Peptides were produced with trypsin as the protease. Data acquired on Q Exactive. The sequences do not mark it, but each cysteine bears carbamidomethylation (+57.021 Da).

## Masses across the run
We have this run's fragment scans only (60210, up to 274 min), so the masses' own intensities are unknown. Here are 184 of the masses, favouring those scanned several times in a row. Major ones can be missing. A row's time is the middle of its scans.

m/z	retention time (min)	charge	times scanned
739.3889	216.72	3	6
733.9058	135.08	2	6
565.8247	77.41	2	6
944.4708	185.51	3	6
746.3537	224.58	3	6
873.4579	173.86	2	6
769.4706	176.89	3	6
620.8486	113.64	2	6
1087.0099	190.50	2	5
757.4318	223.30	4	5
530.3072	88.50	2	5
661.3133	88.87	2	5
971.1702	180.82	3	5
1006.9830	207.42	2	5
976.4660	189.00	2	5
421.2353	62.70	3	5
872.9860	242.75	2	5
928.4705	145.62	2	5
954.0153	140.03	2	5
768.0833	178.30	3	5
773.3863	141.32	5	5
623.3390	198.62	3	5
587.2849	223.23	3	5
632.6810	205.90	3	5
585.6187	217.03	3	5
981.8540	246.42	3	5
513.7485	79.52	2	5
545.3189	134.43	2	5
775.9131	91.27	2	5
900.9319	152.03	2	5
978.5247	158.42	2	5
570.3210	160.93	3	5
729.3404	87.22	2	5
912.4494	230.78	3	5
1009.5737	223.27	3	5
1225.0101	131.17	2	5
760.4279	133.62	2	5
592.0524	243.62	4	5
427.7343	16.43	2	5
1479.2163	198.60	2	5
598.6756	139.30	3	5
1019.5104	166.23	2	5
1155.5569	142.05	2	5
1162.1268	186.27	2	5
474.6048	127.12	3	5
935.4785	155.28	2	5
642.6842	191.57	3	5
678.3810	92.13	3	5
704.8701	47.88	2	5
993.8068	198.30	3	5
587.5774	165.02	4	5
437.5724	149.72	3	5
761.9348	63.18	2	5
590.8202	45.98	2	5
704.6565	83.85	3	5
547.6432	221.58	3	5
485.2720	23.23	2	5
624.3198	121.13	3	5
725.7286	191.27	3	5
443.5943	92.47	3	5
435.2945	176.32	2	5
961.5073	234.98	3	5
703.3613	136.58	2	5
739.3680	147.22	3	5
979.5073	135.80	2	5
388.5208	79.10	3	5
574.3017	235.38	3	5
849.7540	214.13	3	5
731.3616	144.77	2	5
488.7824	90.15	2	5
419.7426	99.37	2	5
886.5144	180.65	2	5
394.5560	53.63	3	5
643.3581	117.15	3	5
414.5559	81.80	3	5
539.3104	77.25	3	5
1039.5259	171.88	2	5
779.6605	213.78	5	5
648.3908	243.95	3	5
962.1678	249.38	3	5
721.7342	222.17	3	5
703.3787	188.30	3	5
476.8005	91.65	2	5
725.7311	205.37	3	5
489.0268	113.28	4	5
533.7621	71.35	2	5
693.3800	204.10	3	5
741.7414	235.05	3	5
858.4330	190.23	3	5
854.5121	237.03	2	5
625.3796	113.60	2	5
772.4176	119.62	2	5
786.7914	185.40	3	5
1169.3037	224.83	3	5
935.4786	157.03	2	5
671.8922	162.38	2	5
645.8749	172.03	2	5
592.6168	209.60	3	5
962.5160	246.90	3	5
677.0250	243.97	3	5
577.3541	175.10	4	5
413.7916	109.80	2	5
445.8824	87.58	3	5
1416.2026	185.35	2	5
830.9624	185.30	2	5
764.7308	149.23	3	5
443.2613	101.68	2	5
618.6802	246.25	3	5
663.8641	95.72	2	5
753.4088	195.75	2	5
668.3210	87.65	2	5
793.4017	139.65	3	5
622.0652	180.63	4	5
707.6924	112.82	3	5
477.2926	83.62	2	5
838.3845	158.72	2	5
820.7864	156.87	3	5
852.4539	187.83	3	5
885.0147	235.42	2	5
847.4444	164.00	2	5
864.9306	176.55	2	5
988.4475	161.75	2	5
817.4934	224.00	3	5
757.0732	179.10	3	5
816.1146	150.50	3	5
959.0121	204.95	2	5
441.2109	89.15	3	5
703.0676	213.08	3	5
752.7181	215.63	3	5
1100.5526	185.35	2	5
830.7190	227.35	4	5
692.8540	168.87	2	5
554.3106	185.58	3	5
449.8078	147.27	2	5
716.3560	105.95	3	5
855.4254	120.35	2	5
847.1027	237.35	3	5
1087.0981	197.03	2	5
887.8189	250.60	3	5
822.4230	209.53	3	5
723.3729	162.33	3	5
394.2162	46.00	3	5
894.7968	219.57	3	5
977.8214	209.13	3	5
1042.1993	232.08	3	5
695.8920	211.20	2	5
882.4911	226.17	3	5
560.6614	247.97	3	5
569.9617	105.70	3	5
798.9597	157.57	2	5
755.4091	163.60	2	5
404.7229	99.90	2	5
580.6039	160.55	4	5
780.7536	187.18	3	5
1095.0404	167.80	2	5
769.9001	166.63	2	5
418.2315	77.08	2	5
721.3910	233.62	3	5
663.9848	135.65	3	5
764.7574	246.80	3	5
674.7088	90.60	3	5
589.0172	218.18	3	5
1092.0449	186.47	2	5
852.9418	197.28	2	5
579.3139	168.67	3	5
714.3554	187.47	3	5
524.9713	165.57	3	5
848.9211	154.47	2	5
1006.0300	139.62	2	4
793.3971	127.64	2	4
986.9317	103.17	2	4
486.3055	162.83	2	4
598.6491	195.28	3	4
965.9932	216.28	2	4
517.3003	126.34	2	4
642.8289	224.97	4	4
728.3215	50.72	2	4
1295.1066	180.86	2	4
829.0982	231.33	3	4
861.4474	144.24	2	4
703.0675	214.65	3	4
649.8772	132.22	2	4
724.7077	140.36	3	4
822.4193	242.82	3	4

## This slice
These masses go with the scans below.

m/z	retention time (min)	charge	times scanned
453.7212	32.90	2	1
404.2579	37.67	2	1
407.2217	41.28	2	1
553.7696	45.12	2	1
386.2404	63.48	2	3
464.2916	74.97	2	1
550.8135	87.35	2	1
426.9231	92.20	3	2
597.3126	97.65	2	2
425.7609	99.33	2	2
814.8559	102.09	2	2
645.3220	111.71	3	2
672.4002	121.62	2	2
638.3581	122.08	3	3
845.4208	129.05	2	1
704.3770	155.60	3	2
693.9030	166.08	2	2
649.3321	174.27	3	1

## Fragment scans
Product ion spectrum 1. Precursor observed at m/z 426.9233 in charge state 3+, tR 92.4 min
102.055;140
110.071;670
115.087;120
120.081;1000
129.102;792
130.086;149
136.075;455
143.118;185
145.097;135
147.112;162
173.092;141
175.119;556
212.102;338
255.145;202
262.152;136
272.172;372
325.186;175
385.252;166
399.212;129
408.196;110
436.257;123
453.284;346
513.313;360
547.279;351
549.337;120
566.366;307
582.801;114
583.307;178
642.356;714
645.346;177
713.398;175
What it could be:
1. KLPNIAEQLPR (99%)
Fragment assignments:
102.055;140 <imm(E)>
110.071;670 <none>
115.087;120 <none>
120.081;1000 <none>
129.102;792 <none>
130.086;149 <none>
136.075;455 <none>
143.118;185 <none>
145.097;135 <none>
147.112;162 <none>
173.092;141 <none>
175.119;556 <y(1)>
212.102;338 <none>
255.145;202 <y(2)-17>
262.152;136 <none>
272.172;372 <y(2)>
325.186;175 <int. LPN>
385.252;166 <y(3)>
399.212;129 <none>
408.196;110 <none>
436.257;123 <b(4)-17>
453.284;346 <b(4)>
513.313;360 <y(4)>
547.279;351 <none>
549.337;120 <b(5)-17>
566.366;307 <b(5)>
582.801;114 <none>
583.307;178 <none>
642.356;714 <y(5)>
645.346;177 <none>
713.398;175 <y(6)>

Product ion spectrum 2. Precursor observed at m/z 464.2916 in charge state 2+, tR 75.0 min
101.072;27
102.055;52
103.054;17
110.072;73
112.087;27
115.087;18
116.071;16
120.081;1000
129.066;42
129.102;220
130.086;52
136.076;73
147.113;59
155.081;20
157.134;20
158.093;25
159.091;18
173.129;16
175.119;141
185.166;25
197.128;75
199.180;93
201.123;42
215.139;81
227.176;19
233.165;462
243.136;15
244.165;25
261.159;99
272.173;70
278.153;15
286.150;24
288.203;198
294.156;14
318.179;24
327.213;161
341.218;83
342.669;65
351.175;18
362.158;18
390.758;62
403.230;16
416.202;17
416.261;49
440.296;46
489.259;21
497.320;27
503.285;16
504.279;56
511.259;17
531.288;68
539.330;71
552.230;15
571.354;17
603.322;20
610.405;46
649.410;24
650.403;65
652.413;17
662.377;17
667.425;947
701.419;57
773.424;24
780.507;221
What it could be:
1. FLGLRPPK (99%)
Fragment assignments:
101.072;27 <none>
102.055;52 <none>
103.054;17 <none>
110.072;73 <none>
112.087;27 <imm(R-17)>
115.087;18 <none>
116.071;16 <none>
120.081;1000 <imm(F)>
129.066;42 <none>
129.102;220 <y(1)-18>
130.086;52 <y(1)-17>
136.076;73 <none>
147.113;59 <y(1)>
155.081;20 <none>
157.134;20 <none>
158.093;25 <none>
159.091;18 <none>
173.129;16 <none>
175.119;141 <none>
185.166;25 <none>
197.128;75 <none>
199.180;93 <none>
201.123;42 <none>
215.139;81 <none>
227.176;19 <none>
233.165;462 <a(2)>
243.136;15 <none>
244.165;25 <y(2)>
261.159;99 <b(2)>
272.173;70 <none>
278.153;15 <none>
286.150;24 <none>
288.203;198 <none>
294.156;14 <none>
318.179;24 <b(3)>
327.213;161 <int. GLR>
341.218;83 <y(3)>
342.669;65 <none>
351.175;18 <none>
362.158;18 <none>
390.758;62 <y(7)^2>
403.230;16 <none>
416.202;17 <none>
416.261;49 <none>
440.296;46 <int. LGLR>
489.259;21 <none>
497.320;27 <y(4)>
503.285;16 <none>
504.279;56 <none>
511.259;17 <none>
531.288;68 <none>
539.330;71 <none>
552.230;15 <none>
571.354;17 <none>
603.322;20 <none>
610.405;46 <y(5)>
649.410;24 <none>
650.403;65 <y(6)-17>
652.413;17 <none>
662.377;17 <none>
667.425;947 <y(6)>
701.419;57 <none>
773.424;24 <none>
780.507;221 <y(7)>

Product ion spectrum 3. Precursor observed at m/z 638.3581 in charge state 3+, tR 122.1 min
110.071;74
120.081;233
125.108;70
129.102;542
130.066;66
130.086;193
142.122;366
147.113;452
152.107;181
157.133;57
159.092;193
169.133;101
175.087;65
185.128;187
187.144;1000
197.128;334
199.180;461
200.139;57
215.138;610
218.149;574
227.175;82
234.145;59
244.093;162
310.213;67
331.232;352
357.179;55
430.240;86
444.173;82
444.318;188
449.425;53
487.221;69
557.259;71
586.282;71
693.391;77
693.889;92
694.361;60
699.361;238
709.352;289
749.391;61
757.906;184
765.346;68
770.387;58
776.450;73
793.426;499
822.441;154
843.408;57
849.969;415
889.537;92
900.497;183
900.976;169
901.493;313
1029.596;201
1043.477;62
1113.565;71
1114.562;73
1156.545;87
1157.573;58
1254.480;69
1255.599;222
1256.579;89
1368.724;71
What it could be: unassigned

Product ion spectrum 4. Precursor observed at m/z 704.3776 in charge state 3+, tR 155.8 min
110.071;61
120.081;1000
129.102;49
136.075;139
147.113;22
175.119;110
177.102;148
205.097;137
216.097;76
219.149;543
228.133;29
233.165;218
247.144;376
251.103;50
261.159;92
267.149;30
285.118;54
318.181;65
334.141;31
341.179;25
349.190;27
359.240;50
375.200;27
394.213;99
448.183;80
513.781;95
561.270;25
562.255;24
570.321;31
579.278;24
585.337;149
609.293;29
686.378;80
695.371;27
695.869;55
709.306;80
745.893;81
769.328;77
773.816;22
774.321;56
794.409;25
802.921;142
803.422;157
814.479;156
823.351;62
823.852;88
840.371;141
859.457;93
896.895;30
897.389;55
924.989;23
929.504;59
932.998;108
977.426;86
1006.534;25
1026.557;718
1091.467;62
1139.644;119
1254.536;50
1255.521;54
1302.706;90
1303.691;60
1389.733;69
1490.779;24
What it could be:
1. VFFINTSYLPDKTPEALR (99%)
Fragment assignments:
110.071;61 <none>
120.081;1000 <imm(F)>
129.102;49 <none>
136.075;139 <imm(Y)>
147.113;22 <none>
175.119;110 <y(1)>
177.102;148 <none>
205.097;137 <none>
216.097;76 <int. NT>
219.149;543 <a(2)>
228.133;29 <int. IN>
233.165;218 <int. FI-28>
247.144;376 <b(2)>
251.103;50 <int. SY>
261.159;92 <int. FI>
267.149;30 <none>
285.118;54 <none>
318.181;65 <none>
334.141;31 <none>
341.179;25 <int. PDK>
349.190;27 <none>
359.240;50 <y(3)>
375.200;27 <int. FIN>
394.213;99 <b(3)>
448.183;80 <none>
513.781;95 <y(9)^2>
561.270;25 <none>
562.255;24 <none>
570.321;31 <y(10)^2>
579.278;24 <none>
585.337;149 <y(5)>
609.293;29 <none>
686.378;80 <y(6)>
695.371;27 <y(12)^2>
695.869;55 <none>
709.306;80 <none>
745.893;81 <y(13)^2>
769.328;77 <none>
773.816;22 <none>
774.321;56 <none>
794.409;25 <y(14)-17^2>
802.921;142 <y(14)^2>
803.422;157 <b(14)-18^2>
814.479;156 <y(7)>
823.351;62 <none>
823.852;88 <none>
840.371;141 <none>
859.457;93 <y(15)^2>
896.895;30 <none>
897.389;55 <none>
924.989;23 <none>
929.504;59 <y(8)>
932.998;108 <y(16)^2>
977.426;86 <none>
1006.534;25 <y(17)^2>
1026.557;718 <y(9)>
1091.467;62 <none>
1139.644;119 <y(10)>
1254.536;50 <none>
1255.521;54 <none>
1302.706;90 <y(11)>
1303.691;60 <none>
1389.733;69 <y(12)>
1490.779;24 <y(13)>

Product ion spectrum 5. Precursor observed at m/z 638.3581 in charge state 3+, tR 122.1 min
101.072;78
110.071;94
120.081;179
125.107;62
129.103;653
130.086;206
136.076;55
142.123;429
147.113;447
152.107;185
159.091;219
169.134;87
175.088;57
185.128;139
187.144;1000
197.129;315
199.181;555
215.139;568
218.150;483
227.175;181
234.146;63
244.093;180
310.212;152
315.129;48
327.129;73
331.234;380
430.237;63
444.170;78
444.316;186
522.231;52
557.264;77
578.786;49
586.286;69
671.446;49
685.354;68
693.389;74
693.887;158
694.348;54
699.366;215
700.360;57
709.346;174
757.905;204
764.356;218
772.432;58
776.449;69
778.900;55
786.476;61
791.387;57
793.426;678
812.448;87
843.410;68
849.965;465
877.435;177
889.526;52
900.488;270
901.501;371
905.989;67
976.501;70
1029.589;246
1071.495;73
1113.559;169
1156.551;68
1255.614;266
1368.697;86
What it could be: none found

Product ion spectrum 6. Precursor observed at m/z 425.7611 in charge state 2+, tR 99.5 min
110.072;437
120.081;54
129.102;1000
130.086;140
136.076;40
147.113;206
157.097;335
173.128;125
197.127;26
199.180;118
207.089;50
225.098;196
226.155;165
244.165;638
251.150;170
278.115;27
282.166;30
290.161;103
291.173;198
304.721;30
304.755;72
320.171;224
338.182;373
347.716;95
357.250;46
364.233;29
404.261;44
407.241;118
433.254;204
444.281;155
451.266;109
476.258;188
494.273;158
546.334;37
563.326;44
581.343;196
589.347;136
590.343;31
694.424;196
What it could be:
1. (carb)-ILHSIPK (90%)
Fragment assignments:
110.072;437 <imm(H)>
120.081;54 <none>
129.102;1000 <a(1)>
130.086;140 <y(1)-17>
136.076;40 <none>
147.113;206 <y(1)>
157.097;335 <b(1)>
173.128;125 <none>
197.127;26 <none>
199.180;118 <none>
207.089;50 <int. HS-18>
225.098;196 <int. HS>
226.155;165 <y(2)-18>
244.165;638 <y(2)>
251.150;170 <int. LH>
278.115;27 <none>
282.166;30 <y(5)-18^2>
290.161;103 <none>
291.173;198 <y(5)^2>
304.721;30 <none>
304.755;72 <none>
320.171;224 <int. LHS-18>
338.182;373 <int. LHS>
347.716;95 <y(6)^2>
357.250;46 <y(3)>
364.233;29 <none>
404.261;44 <none>
407.241;118 <b(3)>
433.254;204 <none>
444.281;155 <y(4)>
451.266;109 <int. LHSI>
476.258;188 <b(4)-18>
494.273;158 <b(4)>
546.334;37 <none>
563.326;44 <y(5)-18>
581.343;196 <y(5)>
589.347;136 <b(5)-18>
590.343;31 <none>
694.424;196 <y(6)>

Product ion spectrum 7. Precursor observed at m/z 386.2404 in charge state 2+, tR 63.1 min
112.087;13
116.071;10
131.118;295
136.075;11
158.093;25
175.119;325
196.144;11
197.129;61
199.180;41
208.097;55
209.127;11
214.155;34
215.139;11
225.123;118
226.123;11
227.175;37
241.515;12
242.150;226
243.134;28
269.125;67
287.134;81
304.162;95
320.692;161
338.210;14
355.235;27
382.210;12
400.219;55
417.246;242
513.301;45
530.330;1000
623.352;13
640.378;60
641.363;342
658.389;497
What it could be:
1. LAGIELR (30%)
2. IAGLELR (30%)
3. something else (40%)
These differ only by I and L, which have the same mass.
Fragment assignments (first sequence):
112.087;13 <imm(R-17)>
116.071;10 <none>
131.118;295 <none>
136.075;11 <none>
158.093;25 <y(1)-17>
175.119;325 <y(1)>
196.144;11 <none>
197.129;61 <none>
199.180;41 <none>
208.097;55 <none>
209.127;11 <none>
214.155;34 <a(3)>
215.139;11 <int. IE-28>
225.123;118 <int. IE-18>
226.123;11 <none>
227.175;37 <none>
241.515;12 <none>
242.150;226 <b(3)>
243.134;28 <int. IE>
269.125;67 <none>
287.134;81 <none>
304.162;95 <none>
320.692;161 <y(6)-18^2>
338.210;14 <none>
355.235;27 <b(4)>
382.210;12 <none>
400.219;55 <y(3)-17>
417.246;242 <y(3)>
513.301;45 <y(4)-17>
530.330;1000 <y(4)>
623.352;13 <none>
640.378;60 <y(6)-18>
641.363;342 <y(6)-17>
658.389;497 <y(6)>

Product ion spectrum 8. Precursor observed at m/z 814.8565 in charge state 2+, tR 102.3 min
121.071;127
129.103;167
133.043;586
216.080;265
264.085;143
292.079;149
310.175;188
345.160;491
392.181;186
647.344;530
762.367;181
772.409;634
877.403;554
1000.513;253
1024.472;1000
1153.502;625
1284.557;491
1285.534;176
What it could be:
1. IACMEFDDSTNGLR (90%)
Fragment assignments:
121.071;127 <none>
129.103;167 <none>
133.043;586 <imm(C(cam))>
216.080;265 <none>
264.085;143 <int. CM-28>
292.079;149 <int. CM>
310.175;188 <none>
345.160;491 <b(3)>
392.181;186 <none>
647.344;530 <y(6)>
762.367;181 <y(7)>
772.409;634 <none>
877.403;554 <y(8)>
1000.513;253 <none>
1024.472;1000 <y(9)>
1153.502;625 <y(10)>
1284.557;491 <y(11)>
1285.534;176 <none>

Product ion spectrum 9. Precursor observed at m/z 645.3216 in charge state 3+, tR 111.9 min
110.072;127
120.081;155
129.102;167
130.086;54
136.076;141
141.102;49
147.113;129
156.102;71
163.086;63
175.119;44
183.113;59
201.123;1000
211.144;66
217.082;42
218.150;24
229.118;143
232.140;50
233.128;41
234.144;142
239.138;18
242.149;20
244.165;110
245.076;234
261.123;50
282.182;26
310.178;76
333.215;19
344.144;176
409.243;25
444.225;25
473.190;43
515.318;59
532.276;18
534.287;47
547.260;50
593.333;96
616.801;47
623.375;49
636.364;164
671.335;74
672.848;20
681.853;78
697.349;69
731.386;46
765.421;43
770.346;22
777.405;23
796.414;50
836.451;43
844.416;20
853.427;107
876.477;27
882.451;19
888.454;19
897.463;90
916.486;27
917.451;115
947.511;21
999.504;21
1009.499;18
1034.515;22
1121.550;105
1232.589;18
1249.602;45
What it could be:
1. DIDEVLQSHTVYSNVSK (99%)
Fragment assignments:
110.072;127 <imm(H)>
120.081;155 <none>
129.102;167 <y(1)-18>
130.086;54 <y(1)-17>
136.076;141 <imm(Y)>
141.102;49 <none>
147.113;129 <y(1)>
156.102;71 <none>
163.086;63 <none>
175.119;44 <none>
183.113;59 <none>
201.123;1000 <a(2)>
211.144;66 <none>
217.082;42 <int. DE-28>
218.150;24 <none>
229.118;143 <b(2)>
232.140;50 <none>
233.128;41 <none>
234.144;142 <y(2)>
239.138;18 <none>
242.149;20 <int. LQ>
244.165;110 <none>
245.076;234 <int. DE>
261.123;50 <none>
282.182;26 <none>
310.178;76 <none>
333.215;19 <y(3)>
344.144;176 <b(3)>
409.243;25 <none>
444.225;25 <none>
473.190;43 <b(4)>
515.318;59 <none>
532.276;18 <none>
534.287;47 <y(5)>
547.260;50 <none>
593.333;96 <none>
616.801;47 <y(11)-17^2>
623.375;49 <none>
636.364;164 <none>
671.335;74 <none>
672.848;20 <y(12)-18^2>
681.853;78 <y(12)^2>
697.349;69 <y(6)>
731.386;46 <y(13)^2>
765.421;43 <none>
770.346;22 <none>
777.405;23 <none>
796.414;50 <y(7)>
836.451;43 <none>
844.416;20 <y(15)-18^2>
853.427;107 <y(15)^2>
876.477;27 <none>
882.451;19 <none>
888.454;19 <none>
897.463;90 <y(8)>
916.486;27 <none>
917.451;115 <none>
947.511;21 <none>
999.504;21 <none>
1009.499;18 <none>
1034.515;22 <y(9)>
1121.550;105 <y(10)>
1232.589;18 <y(11)-17>
1249.602;45 <y(11)>

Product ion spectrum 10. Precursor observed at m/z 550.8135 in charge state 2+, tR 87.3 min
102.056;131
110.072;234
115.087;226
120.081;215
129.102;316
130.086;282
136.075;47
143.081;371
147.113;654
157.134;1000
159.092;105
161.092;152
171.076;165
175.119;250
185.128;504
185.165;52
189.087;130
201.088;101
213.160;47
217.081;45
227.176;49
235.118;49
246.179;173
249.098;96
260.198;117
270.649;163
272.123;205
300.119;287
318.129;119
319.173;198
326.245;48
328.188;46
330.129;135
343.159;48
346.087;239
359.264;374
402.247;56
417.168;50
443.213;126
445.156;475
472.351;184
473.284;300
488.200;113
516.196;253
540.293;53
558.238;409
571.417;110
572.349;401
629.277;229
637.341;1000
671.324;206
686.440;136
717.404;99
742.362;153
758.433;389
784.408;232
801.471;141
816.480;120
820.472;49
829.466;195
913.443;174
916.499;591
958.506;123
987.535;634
What it could be:
1. IADDDVILVK (99%)
Fragment assignments:
102.056;131 <none>
110.072;234 <none>
115.087;226 <none>
120.081;215 <none>
129.102;316 <y(1)-18>
130.086;282 <y(1)-17>
136.075;47 <none>
143.081;371 <none>
147.113;654 <y(1)>
157.134;1000 <a(2)>
159.092;105 <none>
161.092;152 <none>
171.076;165 <none>
175.119;250 <none>
185.128;504 <b(2)>
185.165;52 <none>
189.087;130 <none>
201.088;101 <none>
213.160;47 <none>
217.081;45 <none>
227.176;49 <none>
235.118;49 <none>
246.179;173 <y(2)>
249.098;96 <none>
260.198;117 <none>
270.649;163 <none>
272.123;205 <none>
300.119;287 <none>
318.129;119 <none>
319.173;198 <none>
326.245;48 <int. VIL>
328.188;46 <int. DVI>
330.129;135 <int. DDV>
343.159;48 <none>
346.087;239 <int. DDD>
359.264;374 <y(3)>
402.247;56 <none>
417.168;50 <none>
443.213;126 <int. DDVI>
445.156;475 <int. DDDV>
472.351;184 <y(4)>
473.284;300 <none>
488.200;113 <none>
516.196;253 <none>
540.293;53 <none>
558.238;409 <none>
571.417;110 <y(5)>
572.349;401 <none>
629.277;229 <b(6)>
637.341;1000 <none>
671.324;206 <none>
686.440;136 <y(6)>
717.404;99 <none>
742.362;153 <b(7)>
758.433;389 <none>
784.408;232 <none>
801.471;141 <y(7)>
816.480;120 <none>
820.472;49 <none>
829.466;195 <none>
913.443;174 <none>
916.499;591 <y(8)>
958.506;123 <none>
987.535;634 <y(9)>

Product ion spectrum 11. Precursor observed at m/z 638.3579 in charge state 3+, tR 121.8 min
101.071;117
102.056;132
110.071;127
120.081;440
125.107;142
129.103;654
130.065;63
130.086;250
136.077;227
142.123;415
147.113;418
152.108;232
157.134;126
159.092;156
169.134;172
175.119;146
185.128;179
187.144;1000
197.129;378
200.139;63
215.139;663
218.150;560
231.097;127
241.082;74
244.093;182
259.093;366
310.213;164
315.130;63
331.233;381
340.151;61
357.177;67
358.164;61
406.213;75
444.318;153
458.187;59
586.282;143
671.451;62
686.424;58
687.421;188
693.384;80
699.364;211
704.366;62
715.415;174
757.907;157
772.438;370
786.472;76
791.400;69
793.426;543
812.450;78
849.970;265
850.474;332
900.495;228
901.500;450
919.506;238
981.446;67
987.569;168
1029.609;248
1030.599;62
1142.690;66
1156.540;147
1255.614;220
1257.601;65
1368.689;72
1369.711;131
What it could be: not identified

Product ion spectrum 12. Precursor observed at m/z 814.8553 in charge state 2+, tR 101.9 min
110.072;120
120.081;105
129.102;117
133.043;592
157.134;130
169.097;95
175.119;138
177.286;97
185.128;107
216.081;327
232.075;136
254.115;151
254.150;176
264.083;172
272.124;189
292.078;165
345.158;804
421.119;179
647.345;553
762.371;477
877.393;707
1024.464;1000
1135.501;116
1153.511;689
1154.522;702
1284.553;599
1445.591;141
Same precursor as scan 8 and at about the same time. Shared peaks include scan 8's b(3), y(6), y(7), y(8), y(9), y(10) and y(11).
What it could be:
1. IACMEFDDSTNGLR (99%)
Fragment assignments:
110.072;120 <none>
120.081;105 <imm(F)>
129.102;117 <none>
133.043;592 <imm(C(cam))>
157.134;130 <a(2)>
169.097;95 <none>
175.119;138 <y(1)>
177.286;97 <none>
185.128;107 <b(2)>
216.081;327 <none>
232.075;136 <int. AC>
254.115;151 <none>
254.150;176 <none>
264.083;172 <int. CM-28>
272.124;189 <none>
292.078;165 <int. CM>
345.158;804 <b(3)>
421.119;179 <int. CME>
647.345;553 <y(6)>
762.371;477 <y(7)>
877.393;707 <y(8)>
1024.464;1000 <y(9)>
1135.501;116 <y(10)-18>
1153.511;689 <y(10)>
1154.522;702 <y(10) isotope>
1284.553;599 <y(11)>
1445.591;141 <none>

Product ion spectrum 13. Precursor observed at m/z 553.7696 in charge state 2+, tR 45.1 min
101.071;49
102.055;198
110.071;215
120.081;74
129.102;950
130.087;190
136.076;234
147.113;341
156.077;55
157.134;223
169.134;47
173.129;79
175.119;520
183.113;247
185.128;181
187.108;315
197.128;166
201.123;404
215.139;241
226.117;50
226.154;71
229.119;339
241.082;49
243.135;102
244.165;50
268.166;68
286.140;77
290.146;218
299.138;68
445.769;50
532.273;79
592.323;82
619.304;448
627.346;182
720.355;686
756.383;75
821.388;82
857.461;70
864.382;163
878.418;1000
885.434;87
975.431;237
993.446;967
What it could be:
1. IDGTTSLEDR (99%)
Fragment assignments:
101.071;49 <none>
102.055;198 <imm(E)>
110.071;215 <none>
120.081;74 <none>
129.102;950 <none>
130.087;190 <none>
136.076;234 <none>
147.113;341 <none>
156.077;55 <none>
157.134;223 <none>
169.134;47 <none>
173.129;79 <none>
175.119;520 <y(1)>
183.113;247 <none>
185.128;181 <none>
187.108;315 <none>
197.128;166 <none>
201.123;404 <a(2)>
215.139;241 <int. LE-28>
226.117;50 <none>
226.154;71 <none>
229.119;339 <b(2)>
241.082;49 <none>
243.135;102 <int. LE>
244.165;50 <none>
268.166;68 <none>
286.140;77 <b(3)>
290.146;218 <y(2)>
299.138;68 <none>
445.769;50 <none>
532.273;79 <y(4)>
592.323;82 <none>
619.304;448 <y(5)>
627.346;182 <none>
720.355;686 <y(6)>
756.383;75 <none>
821.388;82 <y(7)>
857.461;70 <none>
864.382;163 <none>
878.418;1000 <y(8)>
885.434;87 <none>
975.431;237 <y(9)-18>
993.446;967 <y(9)>

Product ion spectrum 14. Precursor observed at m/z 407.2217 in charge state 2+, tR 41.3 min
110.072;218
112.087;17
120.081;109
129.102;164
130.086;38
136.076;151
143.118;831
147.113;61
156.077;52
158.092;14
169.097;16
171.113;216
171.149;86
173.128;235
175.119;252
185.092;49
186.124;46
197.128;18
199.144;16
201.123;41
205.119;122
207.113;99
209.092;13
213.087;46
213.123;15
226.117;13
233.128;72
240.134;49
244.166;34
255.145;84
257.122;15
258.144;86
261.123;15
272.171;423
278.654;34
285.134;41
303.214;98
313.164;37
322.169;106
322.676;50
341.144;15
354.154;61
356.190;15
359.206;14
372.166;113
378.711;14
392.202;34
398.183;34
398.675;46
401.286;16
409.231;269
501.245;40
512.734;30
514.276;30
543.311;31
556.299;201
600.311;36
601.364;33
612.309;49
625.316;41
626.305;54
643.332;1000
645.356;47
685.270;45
What it could be:
1. GLSFHPR (95%)
Fragment assignments:
110.072;218 <imm(H)>
112.087;17 <imm(R-17)>
120.081;109 <imm(F)>
129.102;164 <none>
130.086;38 <none>
136.076;151 <none>
143.118;831 <a(2)>
147.113;61 <none>
156.077;52 <none>
158.092;14 <y(1)-17>
169.097;16 <none>
171.113;216 <b(2)>
171.149;86 <none>
173.128;235 <int. LS-28>
175.119;252 <y(1)>
185.092;49 <none>
186.124;46 <none>
197.128;18 <none>
199.144;16 <none>
201.123;41 <int. LS>
205.119;122 <none>
207.113;99 <none>
209.092;13 <none>
213.087;46 <none>
213.123;15 <none>
226.117;13 <none>
233.128;72 <none>
240.134;49 <b(3)-18>
244.166;34 <none>
255.145;84 <y(2)-17>
257.122;15 <none>
258.144;86 <b(3)>
261.123;15 <none>
272.171;423 <y(2)>
278.654;34 <y(4)^2>
285.134;41 <int. FH>
303.214;98 <none>
313.164;37 <y(5)-18^2>
322.169;106 <y(5)^2>
322.676;50 <none>
341.144;15 <none>
354.154;61 <int. SFH-18>
356.190;15 <none>
359.206;14 <none>
372.166;113 <int. SFH>
378.711;14 <y(6)^2>
392.202;34 <y(3)-17>
398.183;34 <none>
398.675;46 <none>
401.286;16 <none>
409.231;269 <y(3)>
501.245;40 <none>
512.734;30 <none>
514.276;30 <none>
543.311;31 <none>
556.299;201 <y(4)>
600.311;36 <none>
601.364;33 <none>
612.309;49 <none>
625.316;41 <y(5)-18>
626.305;54 <y(5)-17>
643.332;1000 <y(5)>
645.356;47 <none>
685.270;45 <none>

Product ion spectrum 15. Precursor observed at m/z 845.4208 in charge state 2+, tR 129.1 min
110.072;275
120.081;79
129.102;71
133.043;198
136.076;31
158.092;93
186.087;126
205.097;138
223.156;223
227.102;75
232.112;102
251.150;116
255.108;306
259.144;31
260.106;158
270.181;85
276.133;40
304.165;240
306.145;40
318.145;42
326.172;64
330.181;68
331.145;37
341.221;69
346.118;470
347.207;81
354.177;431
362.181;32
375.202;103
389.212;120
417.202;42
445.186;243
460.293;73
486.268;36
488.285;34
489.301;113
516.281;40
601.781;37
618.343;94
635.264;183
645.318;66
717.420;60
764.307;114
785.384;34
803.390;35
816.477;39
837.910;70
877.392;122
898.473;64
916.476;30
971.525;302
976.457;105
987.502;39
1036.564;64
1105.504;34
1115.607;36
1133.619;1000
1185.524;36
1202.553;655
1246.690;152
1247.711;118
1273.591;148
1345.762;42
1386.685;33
What it could be:
1. FGVLAPEVLEGSNDDK (99%)
Fragment assignments:
110.072;275 <none>
120.081;79 <imm(F)>
129.102;71 <y(1)-18>
133.043;198 <none>
136.076;31 <none>
158.092;93 <none>
186.087;126 <none>
205.097;138 <b(2)>
223.156;223 <none>
227.102;75 <none>
232.112;102 <none>
251.150;116 <none>
255.108;306 <none>
259.144;31 <none>
260.106;158 <none>
270.181;85 <int. GVL>
276.133;40 <none>
304.165;240 <b(3)>
306.145;40 <none>
318.145;42 <none>
326.172;64 <int. PEV>
330.181;68 <none>
331.145;37 <none>
341.221;69 <int. GVLA>
346.118;470 <none>
347.207;81 <none>
354.177;431 <none>
362.181;32 <none>
375.202;103 <none>
389.212;120 <none>
417.202;42 <none>
445.186;243 <none>
460.293;73 <a(5)>
486.268;36 <none>
488.285;34 <b(5)>
489.301;113 <none>
516.281;40 <none>
601.781;37 <y(11)^2>
618.343;94 <none>
635.264;183 <y(6)>
645.318;66 <none>
717.420;60 <none>
764.307;114 <y(7)>
785.384;34 <none>
803.390;35 <none>
816.477;39 <none>
837.910;70 <none>
877.392;122 <y(8)>
898.473;64 <none>
916.476;30 <none>
971.525;302 <none>
976.457;105 <y(9)>
987.502;39 <none>
1036.564;64 <none>
1105.504;34 <y(10)>
1115.607;36 <none>
1133.619;1000 <none>
1185.524;36 <y(11)-17>
1202.553;655 <y(11)>
1246.690;152 <none>
1247.711;118 <none>
1273.591;148 <y(12)>
1345.762;42 <none>
1386.685;33 <y(13)>

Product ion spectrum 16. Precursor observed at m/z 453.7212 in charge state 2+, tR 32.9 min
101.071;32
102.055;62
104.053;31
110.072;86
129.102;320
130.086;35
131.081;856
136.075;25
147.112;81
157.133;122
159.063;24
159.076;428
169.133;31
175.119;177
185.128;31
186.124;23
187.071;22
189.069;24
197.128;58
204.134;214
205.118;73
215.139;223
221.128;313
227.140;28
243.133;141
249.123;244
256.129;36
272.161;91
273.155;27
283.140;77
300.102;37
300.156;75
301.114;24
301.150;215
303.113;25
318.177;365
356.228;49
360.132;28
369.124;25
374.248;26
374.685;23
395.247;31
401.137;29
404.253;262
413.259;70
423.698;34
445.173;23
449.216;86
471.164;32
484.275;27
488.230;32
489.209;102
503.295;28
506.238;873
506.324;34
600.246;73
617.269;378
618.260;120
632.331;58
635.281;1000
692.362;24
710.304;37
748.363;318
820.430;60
What it could be:
1. ASIEMEAR (35%)
2. something else (65%)
Fragment assignments:
101.071;32 <none>
102.055;62 <imm(E)>
104.053;31 <imm(M)>
110.072;86 <none>
129.102;320 <none>
130.086;35 <none>
131.081;856 <a(2)>
136.075;25 <none>
147.112;81 <none>
157.133;122 <none>
159.063;24 <none>
159.076;428 <b(2)>
169.133;31 <none>
175.119;177 <y(1)>
185.128;31 <none>
186.124;23 <none>
187.071;22 <none>
189.069;24 <none>
197.128;58 <none>
204.134;214 <none>
205.118;73 <none>
215.139;223 <int. IE-28>
221.128;313 <none>
227.140;28 <none>
243.133;141 <int. IE>
249.123;244 <none>
256.129;36 <none>
272.161;91 <b(3)>
273.155;27 <none>
283.140;77 <none>
300.102;37 <none>
300.156;75 <none>
301.114;24 <none>
301.150;215 <none>
303.113;25 <none>
318.177;365 <none>
356.228;49 <none>
360.132;28 <none>
369.124;25 <none>
374.248;26 <none>
374.685;23 <y(6)^2>
395.247;31 <none>
401.137;29 <none>
404.253;262 <none>
413.259;70 <none>
423.698;34 <none>
445.173;23 <none>
449.216;86 <none>
471.164;32 <none>
484.275;27 <none>
488.230;32 <y(4)-18>
489.209;102 <y(4)-17>
503.295;28 <none>
506.238;873 <y(4)>
506.324;34 <none>
600.246;73 <none>
617.269;378 <y(5)-18>
618.260;120 <y(5)-17>
632.331;58 <none>
635.281;1000 <y(5)>
692.362;24 <none>
710.304;37 <none>
748.363;318 <y(6)>
820.430;60 <none>

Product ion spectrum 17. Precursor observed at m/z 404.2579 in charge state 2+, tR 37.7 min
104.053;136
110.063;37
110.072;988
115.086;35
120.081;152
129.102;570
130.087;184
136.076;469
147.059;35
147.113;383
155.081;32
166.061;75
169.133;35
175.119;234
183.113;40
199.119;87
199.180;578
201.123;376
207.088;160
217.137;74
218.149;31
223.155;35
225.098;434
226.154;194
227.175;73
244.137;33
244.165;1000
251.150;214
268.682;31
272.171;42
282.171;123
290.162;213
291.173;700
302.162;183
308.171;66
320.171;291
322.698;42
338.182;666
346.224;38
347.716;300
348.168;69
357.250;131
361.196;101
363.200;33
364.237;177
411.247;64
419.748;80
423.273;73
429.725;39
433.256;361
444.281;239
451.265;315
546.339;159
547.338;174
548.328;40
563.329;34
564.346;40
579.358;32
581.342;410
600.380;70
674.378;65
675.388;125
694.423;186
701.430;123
Relative to scan 6, this peptide measures about 43.01 Da lighter. The peaks in common include scan 6's y(1), y(2), y(3), y(4), y(5), y(5)^2, y(6) and y(6)^2. Moved by the same mass: that scan's b(3) to 364.237, b(4) to 451.265.
What it could be:
1. ILHSIPK (99%)
Fragment assignments:
104.053;136 <none>
110.063;37 <none>
110.072;988 <imm(H)>
115.086;35 <none>
120.081;152 <none>
129.102;570 <y(1)-18>
130.087;184 <y(1)-17>
136.076;469 <none>
147.059;35 <none>
147.113;383 <y(1)>
155.081;32 <none>
166.061;75 <none>
169.133;35 <none>
175.119;234 <none>
183.113;40 <int. SI-18>
199.119;87 <none>
199.180;578 <a(2)>
201.123;376 <int. SI>
207.088;160 <int. HS-18>
217.137;74 <none>
218.149;31 <none>
223.155;35 <int. LH-28>
225.098;434 <int. HS>
226.154;194 <y(2)-18>
227.175;73 <b(2)>
244.137;33 <none>
244.165;1000 <y(2)>
251.150;214 <int. LH>
268.682;31 <none>
272.171;42 <none>
282.171;123 <y(5)-18^2>
290.162;213 <none>
291.173;700 <y(5)^2>
302.162;183 <none>
308.171;66 <none>
320.171;291 <int. LHS-18>
322.698;42 <none>
338.182;666 <int. LHS>
346.224;38 <b(3)-18>
347.716;300 <y(6)^2>
348.168;69 <none>
357.250;131 <y(3)>
361.196;101 <none>
363.200;33 <none>
364.237;177 <b(3)>
411.247;64 <none>
419.748;80 <none>
423.273;73 <a(4)>
429.725;39 <none>
433.256;361 <b(4)-18>
444.281;239 <y(4)>
451.265;315 <b(4)>
546.339;159 <b(5)-18>
547.338;174 <none>
548.328;40 <none>
563.329;34 <y(5)-18>
564.346;40 <b(5)>
579.358;32 <none>
581.342;410 <y(5)>
600.380;70 <none>
674.378;65 <none>
675.388;125 <none>
694.423;186 <y(6)>
701.430;123 <none>

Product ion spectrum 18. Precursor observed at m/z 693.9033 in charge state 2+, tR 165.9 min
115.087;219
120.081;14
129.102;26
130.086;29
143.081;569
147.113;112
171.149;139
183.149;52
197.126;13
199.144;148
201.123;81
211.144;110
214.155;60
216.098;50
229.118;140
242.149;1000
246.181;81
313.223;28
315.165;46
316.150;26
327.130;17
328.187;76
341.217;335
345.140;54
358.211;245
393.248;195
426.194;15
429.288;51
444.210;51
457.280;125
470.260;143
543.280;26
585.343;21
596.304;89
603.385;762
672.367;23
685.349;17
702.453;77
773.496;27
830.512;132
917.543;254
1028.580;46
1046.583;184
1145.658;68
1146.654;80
What it could be:
1. (carb)-VVVESGAVPIFVK (90%)
Fragment assignments:
115.087;219 <a(1)>
120.081;14 <imm(F)>
129.102;26 <y(1)-18>
130.086;29 <y(1)-17>
143.081;569 <b(1)>
147.113;112 <y(1)>
171.149;139 <int. VV-28>
183.149;52 <int. PI-28>
197.126;13 <int. VP>
199.144;148 <int. VV>
201.123;81 <int. VE-28>
211.144;110 <int. PI>
214.155;60 <a(2)>
216.098;50 <int. SGA>
229.118;140 <int. VE>
242.149;1000 <b(2)>
246.181;81 <y(2)>
313.223;28 <a(3)>
315.165;46 <int. SGAV>
316.150;26 <int. VES>
327.130;17 <none>
328.187;76 <int. VVE>
341.217;335 <b(3)>
345.140;54 <int. ESGA>
358.211;245 <int. PIF>
393.248;195 <y(3)>
426.194;15 <none>
429.288;51 <none>
444.210;51 <none>
457.280;125 <int. VPIF>
470.260;143 <b(4)>
543.280;26 <none>
585.343;21 <none>
596.304;89 <b(6)-18>
603.385;762 <y(5)>
672.367;23 <none>
685.349;17 <b(7)>
702.453;77 <y(6)>
773.496;27 <y(7)>
830.512;132 <y(8)>
917.543;254 <y(9)>
1028.580;46 <y(10)-18>
1046.583;184 <y(10)>
1145.658;68 <y(11)>
1146.654;80 <y(11) isotope>

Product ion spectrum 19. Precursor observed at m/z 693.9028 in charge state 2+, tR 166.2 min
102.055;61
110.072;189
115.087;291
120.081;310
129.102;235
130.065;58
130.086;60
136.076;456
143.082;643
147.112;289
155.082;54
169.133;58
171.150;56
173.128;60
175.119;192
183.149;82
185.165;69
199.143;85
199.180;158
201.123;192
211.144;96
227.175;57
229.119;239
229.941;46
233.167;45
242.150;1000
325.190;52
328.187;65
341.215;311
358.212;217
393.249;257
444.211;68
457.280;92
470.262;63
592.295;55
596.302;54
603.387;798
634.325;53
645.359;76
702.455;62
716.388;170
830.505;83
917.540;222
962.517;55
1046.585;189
Same precursor as scan 18 and at about the same time. Shared peaks include that scan's b(4), y(1), y(3), y(5), y(6), y(8), y(9) and y(10).
What it could be:
1. (carb)-VVVESGAVPIFVK (90%)
Fragment assignments:
102.055;61 <imm(E)>
110.072;189 <none>
115.087;291 <a(1)>
120.081;310 <imm(F)>
129.102;235 <y(1)-18>
130.065;58 <none>
130.086;60 <y(1)-17>
136.076;456 <none>
143.082;643 <b(1)>
147.112;289 <y(1)>
155.082;54 <none>
169.133;58 <none>
171.150;56 <int. VV-28>
173.128;60 <none>
175.119;192 <none>
183.149;82 <int. PI-28>
185.165;69 <none>
199.143;85 <int. VV>
199.180;158 <none>
201.123;192 <int. VE-28>
211.144;96 <int. PI>
227.175;57 <none>
229.119;239 <int. VE>
229.941;46 <none>
233.167;45 <none>
242.150;1000 <b(2)>
325.190;52 <none>
328.187;65 <int. VVE>
341.215;311 <b(3)>
358.212;217 <int. PIF>
393.249;257 <y(3)>
444.211;68 <none>
457.280;92 <int. VPIF>
470.262;63 <b(4)>
592.295;55 <none>
596.302;54 <b(6)-18>
603.387;798 <y(5)>
634.325;53 <none>
645.359;76 <none>
702.455;62 <y(6)>
716.388;170 <none>
830.505;83 <y(8)>
917.540;222 <y(9)>
962.517;55 <none>
1046.585;189 <y(10)>

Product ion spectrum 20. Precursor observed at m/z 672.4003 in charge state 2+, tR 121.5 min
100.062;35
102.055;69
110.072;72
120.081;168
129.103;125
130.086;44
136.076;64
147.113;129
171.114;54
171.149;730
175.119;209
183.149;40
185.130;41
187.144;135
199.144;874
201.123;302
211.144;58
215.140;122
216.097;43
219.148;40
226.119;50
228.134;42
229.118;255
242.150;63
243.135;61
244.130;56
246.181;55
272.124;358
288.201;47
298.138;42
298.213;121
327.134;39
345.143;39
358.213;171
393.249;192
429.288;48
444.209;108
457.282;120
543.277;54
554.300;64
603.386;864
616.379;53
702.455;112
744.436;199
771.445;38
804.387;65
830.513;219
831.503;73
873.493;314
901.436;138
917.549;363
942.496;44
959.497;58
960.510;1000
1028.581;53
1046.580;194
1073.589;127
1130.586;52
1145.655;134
Compared with scan 19, this peptide measures about 43.00 Da lighter. Recurring here: that scan's y(1), y(3), y(5), y(6), y(8), y(9) and y(10). Moved by the same mass: scan 19's b(2) to 199.144, b(3) to 298.213.
What it could be:
1. VVVESGAVPIFVK (99%)
Fragment assignments:
100.062;35 <none>
102.055;69 <imm(E)>
110.072;72 <none>
120.081;168 <imm(F)>
129.103;125 <y(1)-18>
130.086;44 <y(1)-17>
136.076;64 <none>
147.113;129 <y(1)>
171.114;54 <int. AV>
171.149;730 <a(2)>
175.119;209 <none>
183.149;40 <int. PI-28>
185.130;41 <none>
187.144;135 <none>
199.144;874 <b(2)>
201.123;302 <int. VE-28>
211.144;58 <int. PI>
215.140;122 <none>
216.097;43 <int. SGA>
219.148;40 <none>
226.119;50 <none>
228.134;42 <int. GAV>
229.118;255 <int. VE>
242.150;63 <none>
243.135;61 <none>
244.130;56 <none>
246.181;55 <y(2)>
272.124;358 <none>
288.201;47 <none>
298.138;42 <none>
298.213;121 <b(3)>
327.134;39 <none>
345.143;39 <int. ESGA>
358.213;171 <int. PIF>
393.249;192 <y(3)>
429.288;48 <none>
444.209;108 <none>
457.282;120 <int. VPIF>
543.277;54 <none>
554.300;64 <none>
603.386;864 <y(5)>
616.379;53 <none>
702.455;112 <y(6)>
744.436;199 <none>
771.445;38 <none>
804.387;65 <none>
830.513;219 <y(8)>
831.503;73 <none>
873.493;314 <none>
901.436;138 <none>
917.549;363 <y(9)>
942.496;44 <none>
959.497;58 <none>
960.510;1000 <none>
1028.581;53 <y(10)-18>
1046.580;194 <y(10)>
1073.589;127 <none>
1130.586;52 <none>
1145.655;134 <y(11)>

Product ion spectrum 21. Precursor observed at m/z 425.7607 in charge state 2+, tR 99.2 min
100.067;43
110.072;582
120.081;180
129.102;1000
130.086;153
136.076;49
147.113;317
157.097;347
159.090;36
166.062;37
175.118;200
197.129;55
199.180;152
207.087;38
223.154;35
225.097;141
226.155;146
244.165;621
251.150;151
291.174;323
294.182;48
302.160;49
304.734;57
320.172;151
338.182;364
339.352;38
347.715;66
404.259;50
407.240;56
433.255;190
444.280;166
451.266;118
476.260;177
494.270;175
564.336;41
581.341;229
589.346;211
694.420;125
Same precursor as scan 6 and at about the same time. The peaks in common include that scan's b(4), y(1), y(2), y(4), y(5), y(5)^2, y(6) and y(6)^2.
What it could be:
1. (carb)-ILHSIPK (90%)
Fragment assignments:
100.067;43 <none>
110.072;582 <imm(H)>
120.081;180 <none>
129.102;1000 <a(1)>
130.086;153 <y(1)-17>
136.076;49 <none>
147.113;317 <y(1)>
157.097;347 <b(1)>
159.090;36 <none>
166.062;37 <none>
175.118;200 <none>
197.129;55 <none>
199.180;152 <none>
207.087;38 <int. HS-18>
223.154;35 <int. LH-28>
225.097;141 <int. HS>
226.155;146 <y(2)-18>
244.165;621 <y(2)>
251.150;151 <int. LH>
291.174;323 <y(5)^2>
294.182;48 <none>
302.160;49 <none>
304.734;57 <none>
320.172;151 <int. LHS-18>
338.182;364 <int. LHS>
339.352;38 <none>
347.715;66 <y(6)^2>
404.259;50 <none>
407.240;56 <b(3)>
433.255;190 <none>
444.280;166 <y(4)>
451.266;118 <int. LHSI>
476.260;177 <b(4)-18>
494.270;175 <b(4)>
564.336;41 <none>
581.341;229 <y(5)>
589.346;211 <b(5)-18>
694.420;125 <y(6)>

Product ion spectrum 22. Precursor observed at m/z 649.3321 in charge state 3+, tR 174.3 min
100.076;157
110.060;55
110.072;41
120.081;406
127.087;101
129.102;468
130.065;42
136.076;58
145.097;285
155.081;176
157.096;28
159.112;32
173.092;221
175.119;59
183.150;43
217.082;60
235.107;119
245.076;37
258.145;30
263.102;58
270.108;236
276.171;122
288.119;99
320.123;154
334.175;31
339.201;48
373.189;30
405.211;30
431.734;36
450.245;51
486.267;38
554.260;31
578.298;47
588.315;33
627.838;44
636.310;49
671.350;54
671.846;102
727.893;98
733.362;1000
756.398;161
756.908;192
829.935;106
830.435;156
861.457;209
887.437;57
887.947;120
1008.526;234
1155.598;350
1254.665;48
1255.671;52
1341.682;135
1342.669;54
What it could be:
1. ATDFGLSVFFKPGEQFR (99%)
Fragment assignments:
100.076;157 <none>
110.060;55 <none>
110.072;41 <none>
120.081;406 <imm(F)>
127.087;101 <none>
129.102;468 <none>
130.065;42 <none>
136.076;58 <none>
145.097;285 <a(2)>
155.081;176 <b(2)-18>
157.096;28 <none>
159.112;32 <none>
173.092;221 <b(2)>
175.119;59 <y(1)>
183.150;43 <none>
217.082;60 <int. TD>
235.107;119 <int. DF-28>
245.076;37 <none>
258.145;30 <int. GLS>
263.102;58 <int. DF>
270.108;236 <b(3)-18>
276.171;122 <int. FK>
288.119;99 <b(3)>
320.123;154 <int. DFG>
334.175;31 <int. SVF>
339.201;48 <none>
373.189;30 <none>
405.211;30 <int. FGLS>
431.734;36 <none>
450.245;51 <y(3)>
486.267;38 <none>
554.260;31 <none>
578.298;47 <y(9)^2>
588.315;33 <none>
627.838;44 <y(10)^2>
636.310;49 <y(5)>
671.350;54 <y(11)^2>
671.846;102 <none>
727.893;98 <y(12)^2>
733.362;1000 <y(6)>
756.398;161 <y(13)^2>
756.908;192 <none>
829.935;106 <y(14)^2>
830.435;156 <y(14)^2 isotope>
861.457;209 <y(7)>
887.437;57 <none>
887.947;120 <none>
1008.526;234 <y(8)>
1155.598;350 <y(9)>
1254.665;48 <y(10)>
1255.671;52 <y(10) isotope>
1341.682;135 <y(11)>
1342.669;54 <none>

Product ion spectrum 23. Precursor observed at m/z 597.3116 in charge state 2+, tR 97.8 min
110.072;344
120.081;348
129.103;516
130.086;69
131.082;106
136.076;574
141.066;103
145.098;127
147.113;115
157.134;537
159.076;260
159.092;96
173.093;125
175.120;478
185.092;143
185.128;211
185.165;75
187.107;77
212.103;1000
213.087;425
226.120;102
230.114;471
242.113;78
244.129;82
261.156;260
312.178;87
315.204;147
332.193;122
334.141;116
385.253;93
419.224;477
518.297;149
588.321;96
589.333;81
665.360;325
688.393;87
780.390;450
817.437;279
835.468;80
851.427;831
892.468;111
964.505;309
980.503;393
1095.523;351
What it could be:
1. ASAIADFVSANK (99%)
Fragment assignments:
110.072;344 <none>
120.081;348 <imm(F)>
129.103;516 <y(1)-18>
130.086;69 <y(1)-17>
131.082;106 <a(2)>
136.076;574 <none>
141.066;103 <b(2)-18>
145.098;127 <none>
147.113;115 <y(1)>
157.134;537 <int. AI-28>
159.076;260 <b(2)>
159.092;96 <none>
173.093;125 <none>
175.120;478 <none>
185.092;143 <none>
185.128;211 <int. AI>
185.165;75 <none>
187.107;77 <int. VS>
212.103;1000 <b(3)-18>
213.087;425 <none>
226.120;102 <none>
230.114;471 <b(3)>
242.113;78 <none>
244.129;82 <y(2)-17>
261.156;260 <y(2)>
312.178;87 <none>
315.204;147 <none>
332.193;122 <y(3)>
334.141;116 <int. ADF>
385.253;93 <none>
419.224;477 <y(4)>
518.297;149 <y(5)>
588.321;96 <none>
589.333;81 <none>
665.360;325 <y(6)>
688.393;87 <none>
780.390;450 <y(7)>
817.437;279 <none>
835.468;80 <none>
851.427;831 <y(8)>
892.468;111 <none>
964.505;309 <y(9)>
980.503;393 <none>
1095.523;351 <none>

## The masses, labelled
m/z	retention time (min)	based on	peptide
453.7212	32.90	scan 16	ASIEMEAR (only a guess)
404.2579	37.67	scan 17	ILHSIPK
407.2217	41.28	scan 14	GLSFHPR
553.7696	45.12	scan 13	IDGTTSLEDR
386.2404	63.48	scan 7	LAGIELR (only a guess)
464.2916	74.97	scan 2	FLGLRPPK
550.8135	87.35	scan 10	IADDDVILVK
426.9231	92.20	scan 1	KLPNIAEQLPR
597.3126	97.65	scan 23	ASAIADFVSANK
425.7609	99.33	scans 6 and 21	(carb)-ILHSIPK
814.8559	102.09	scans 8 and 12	IACMEFDDSTNGLR
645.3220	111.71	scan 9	DIDEVLQSHTVYSNVSK
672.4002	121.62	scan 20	VVVESGAVPIFVK
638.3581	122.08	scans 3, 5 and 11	no label
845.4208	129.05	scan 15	FGVLAPEVLEGSNDDK
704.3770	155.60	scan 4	VFFINTSYLPDKTPEALR
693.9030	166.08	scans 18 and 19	(carb)-VVVESGAVPIFVK
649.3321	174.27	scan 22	ATDFGLSVFFKPGEQFR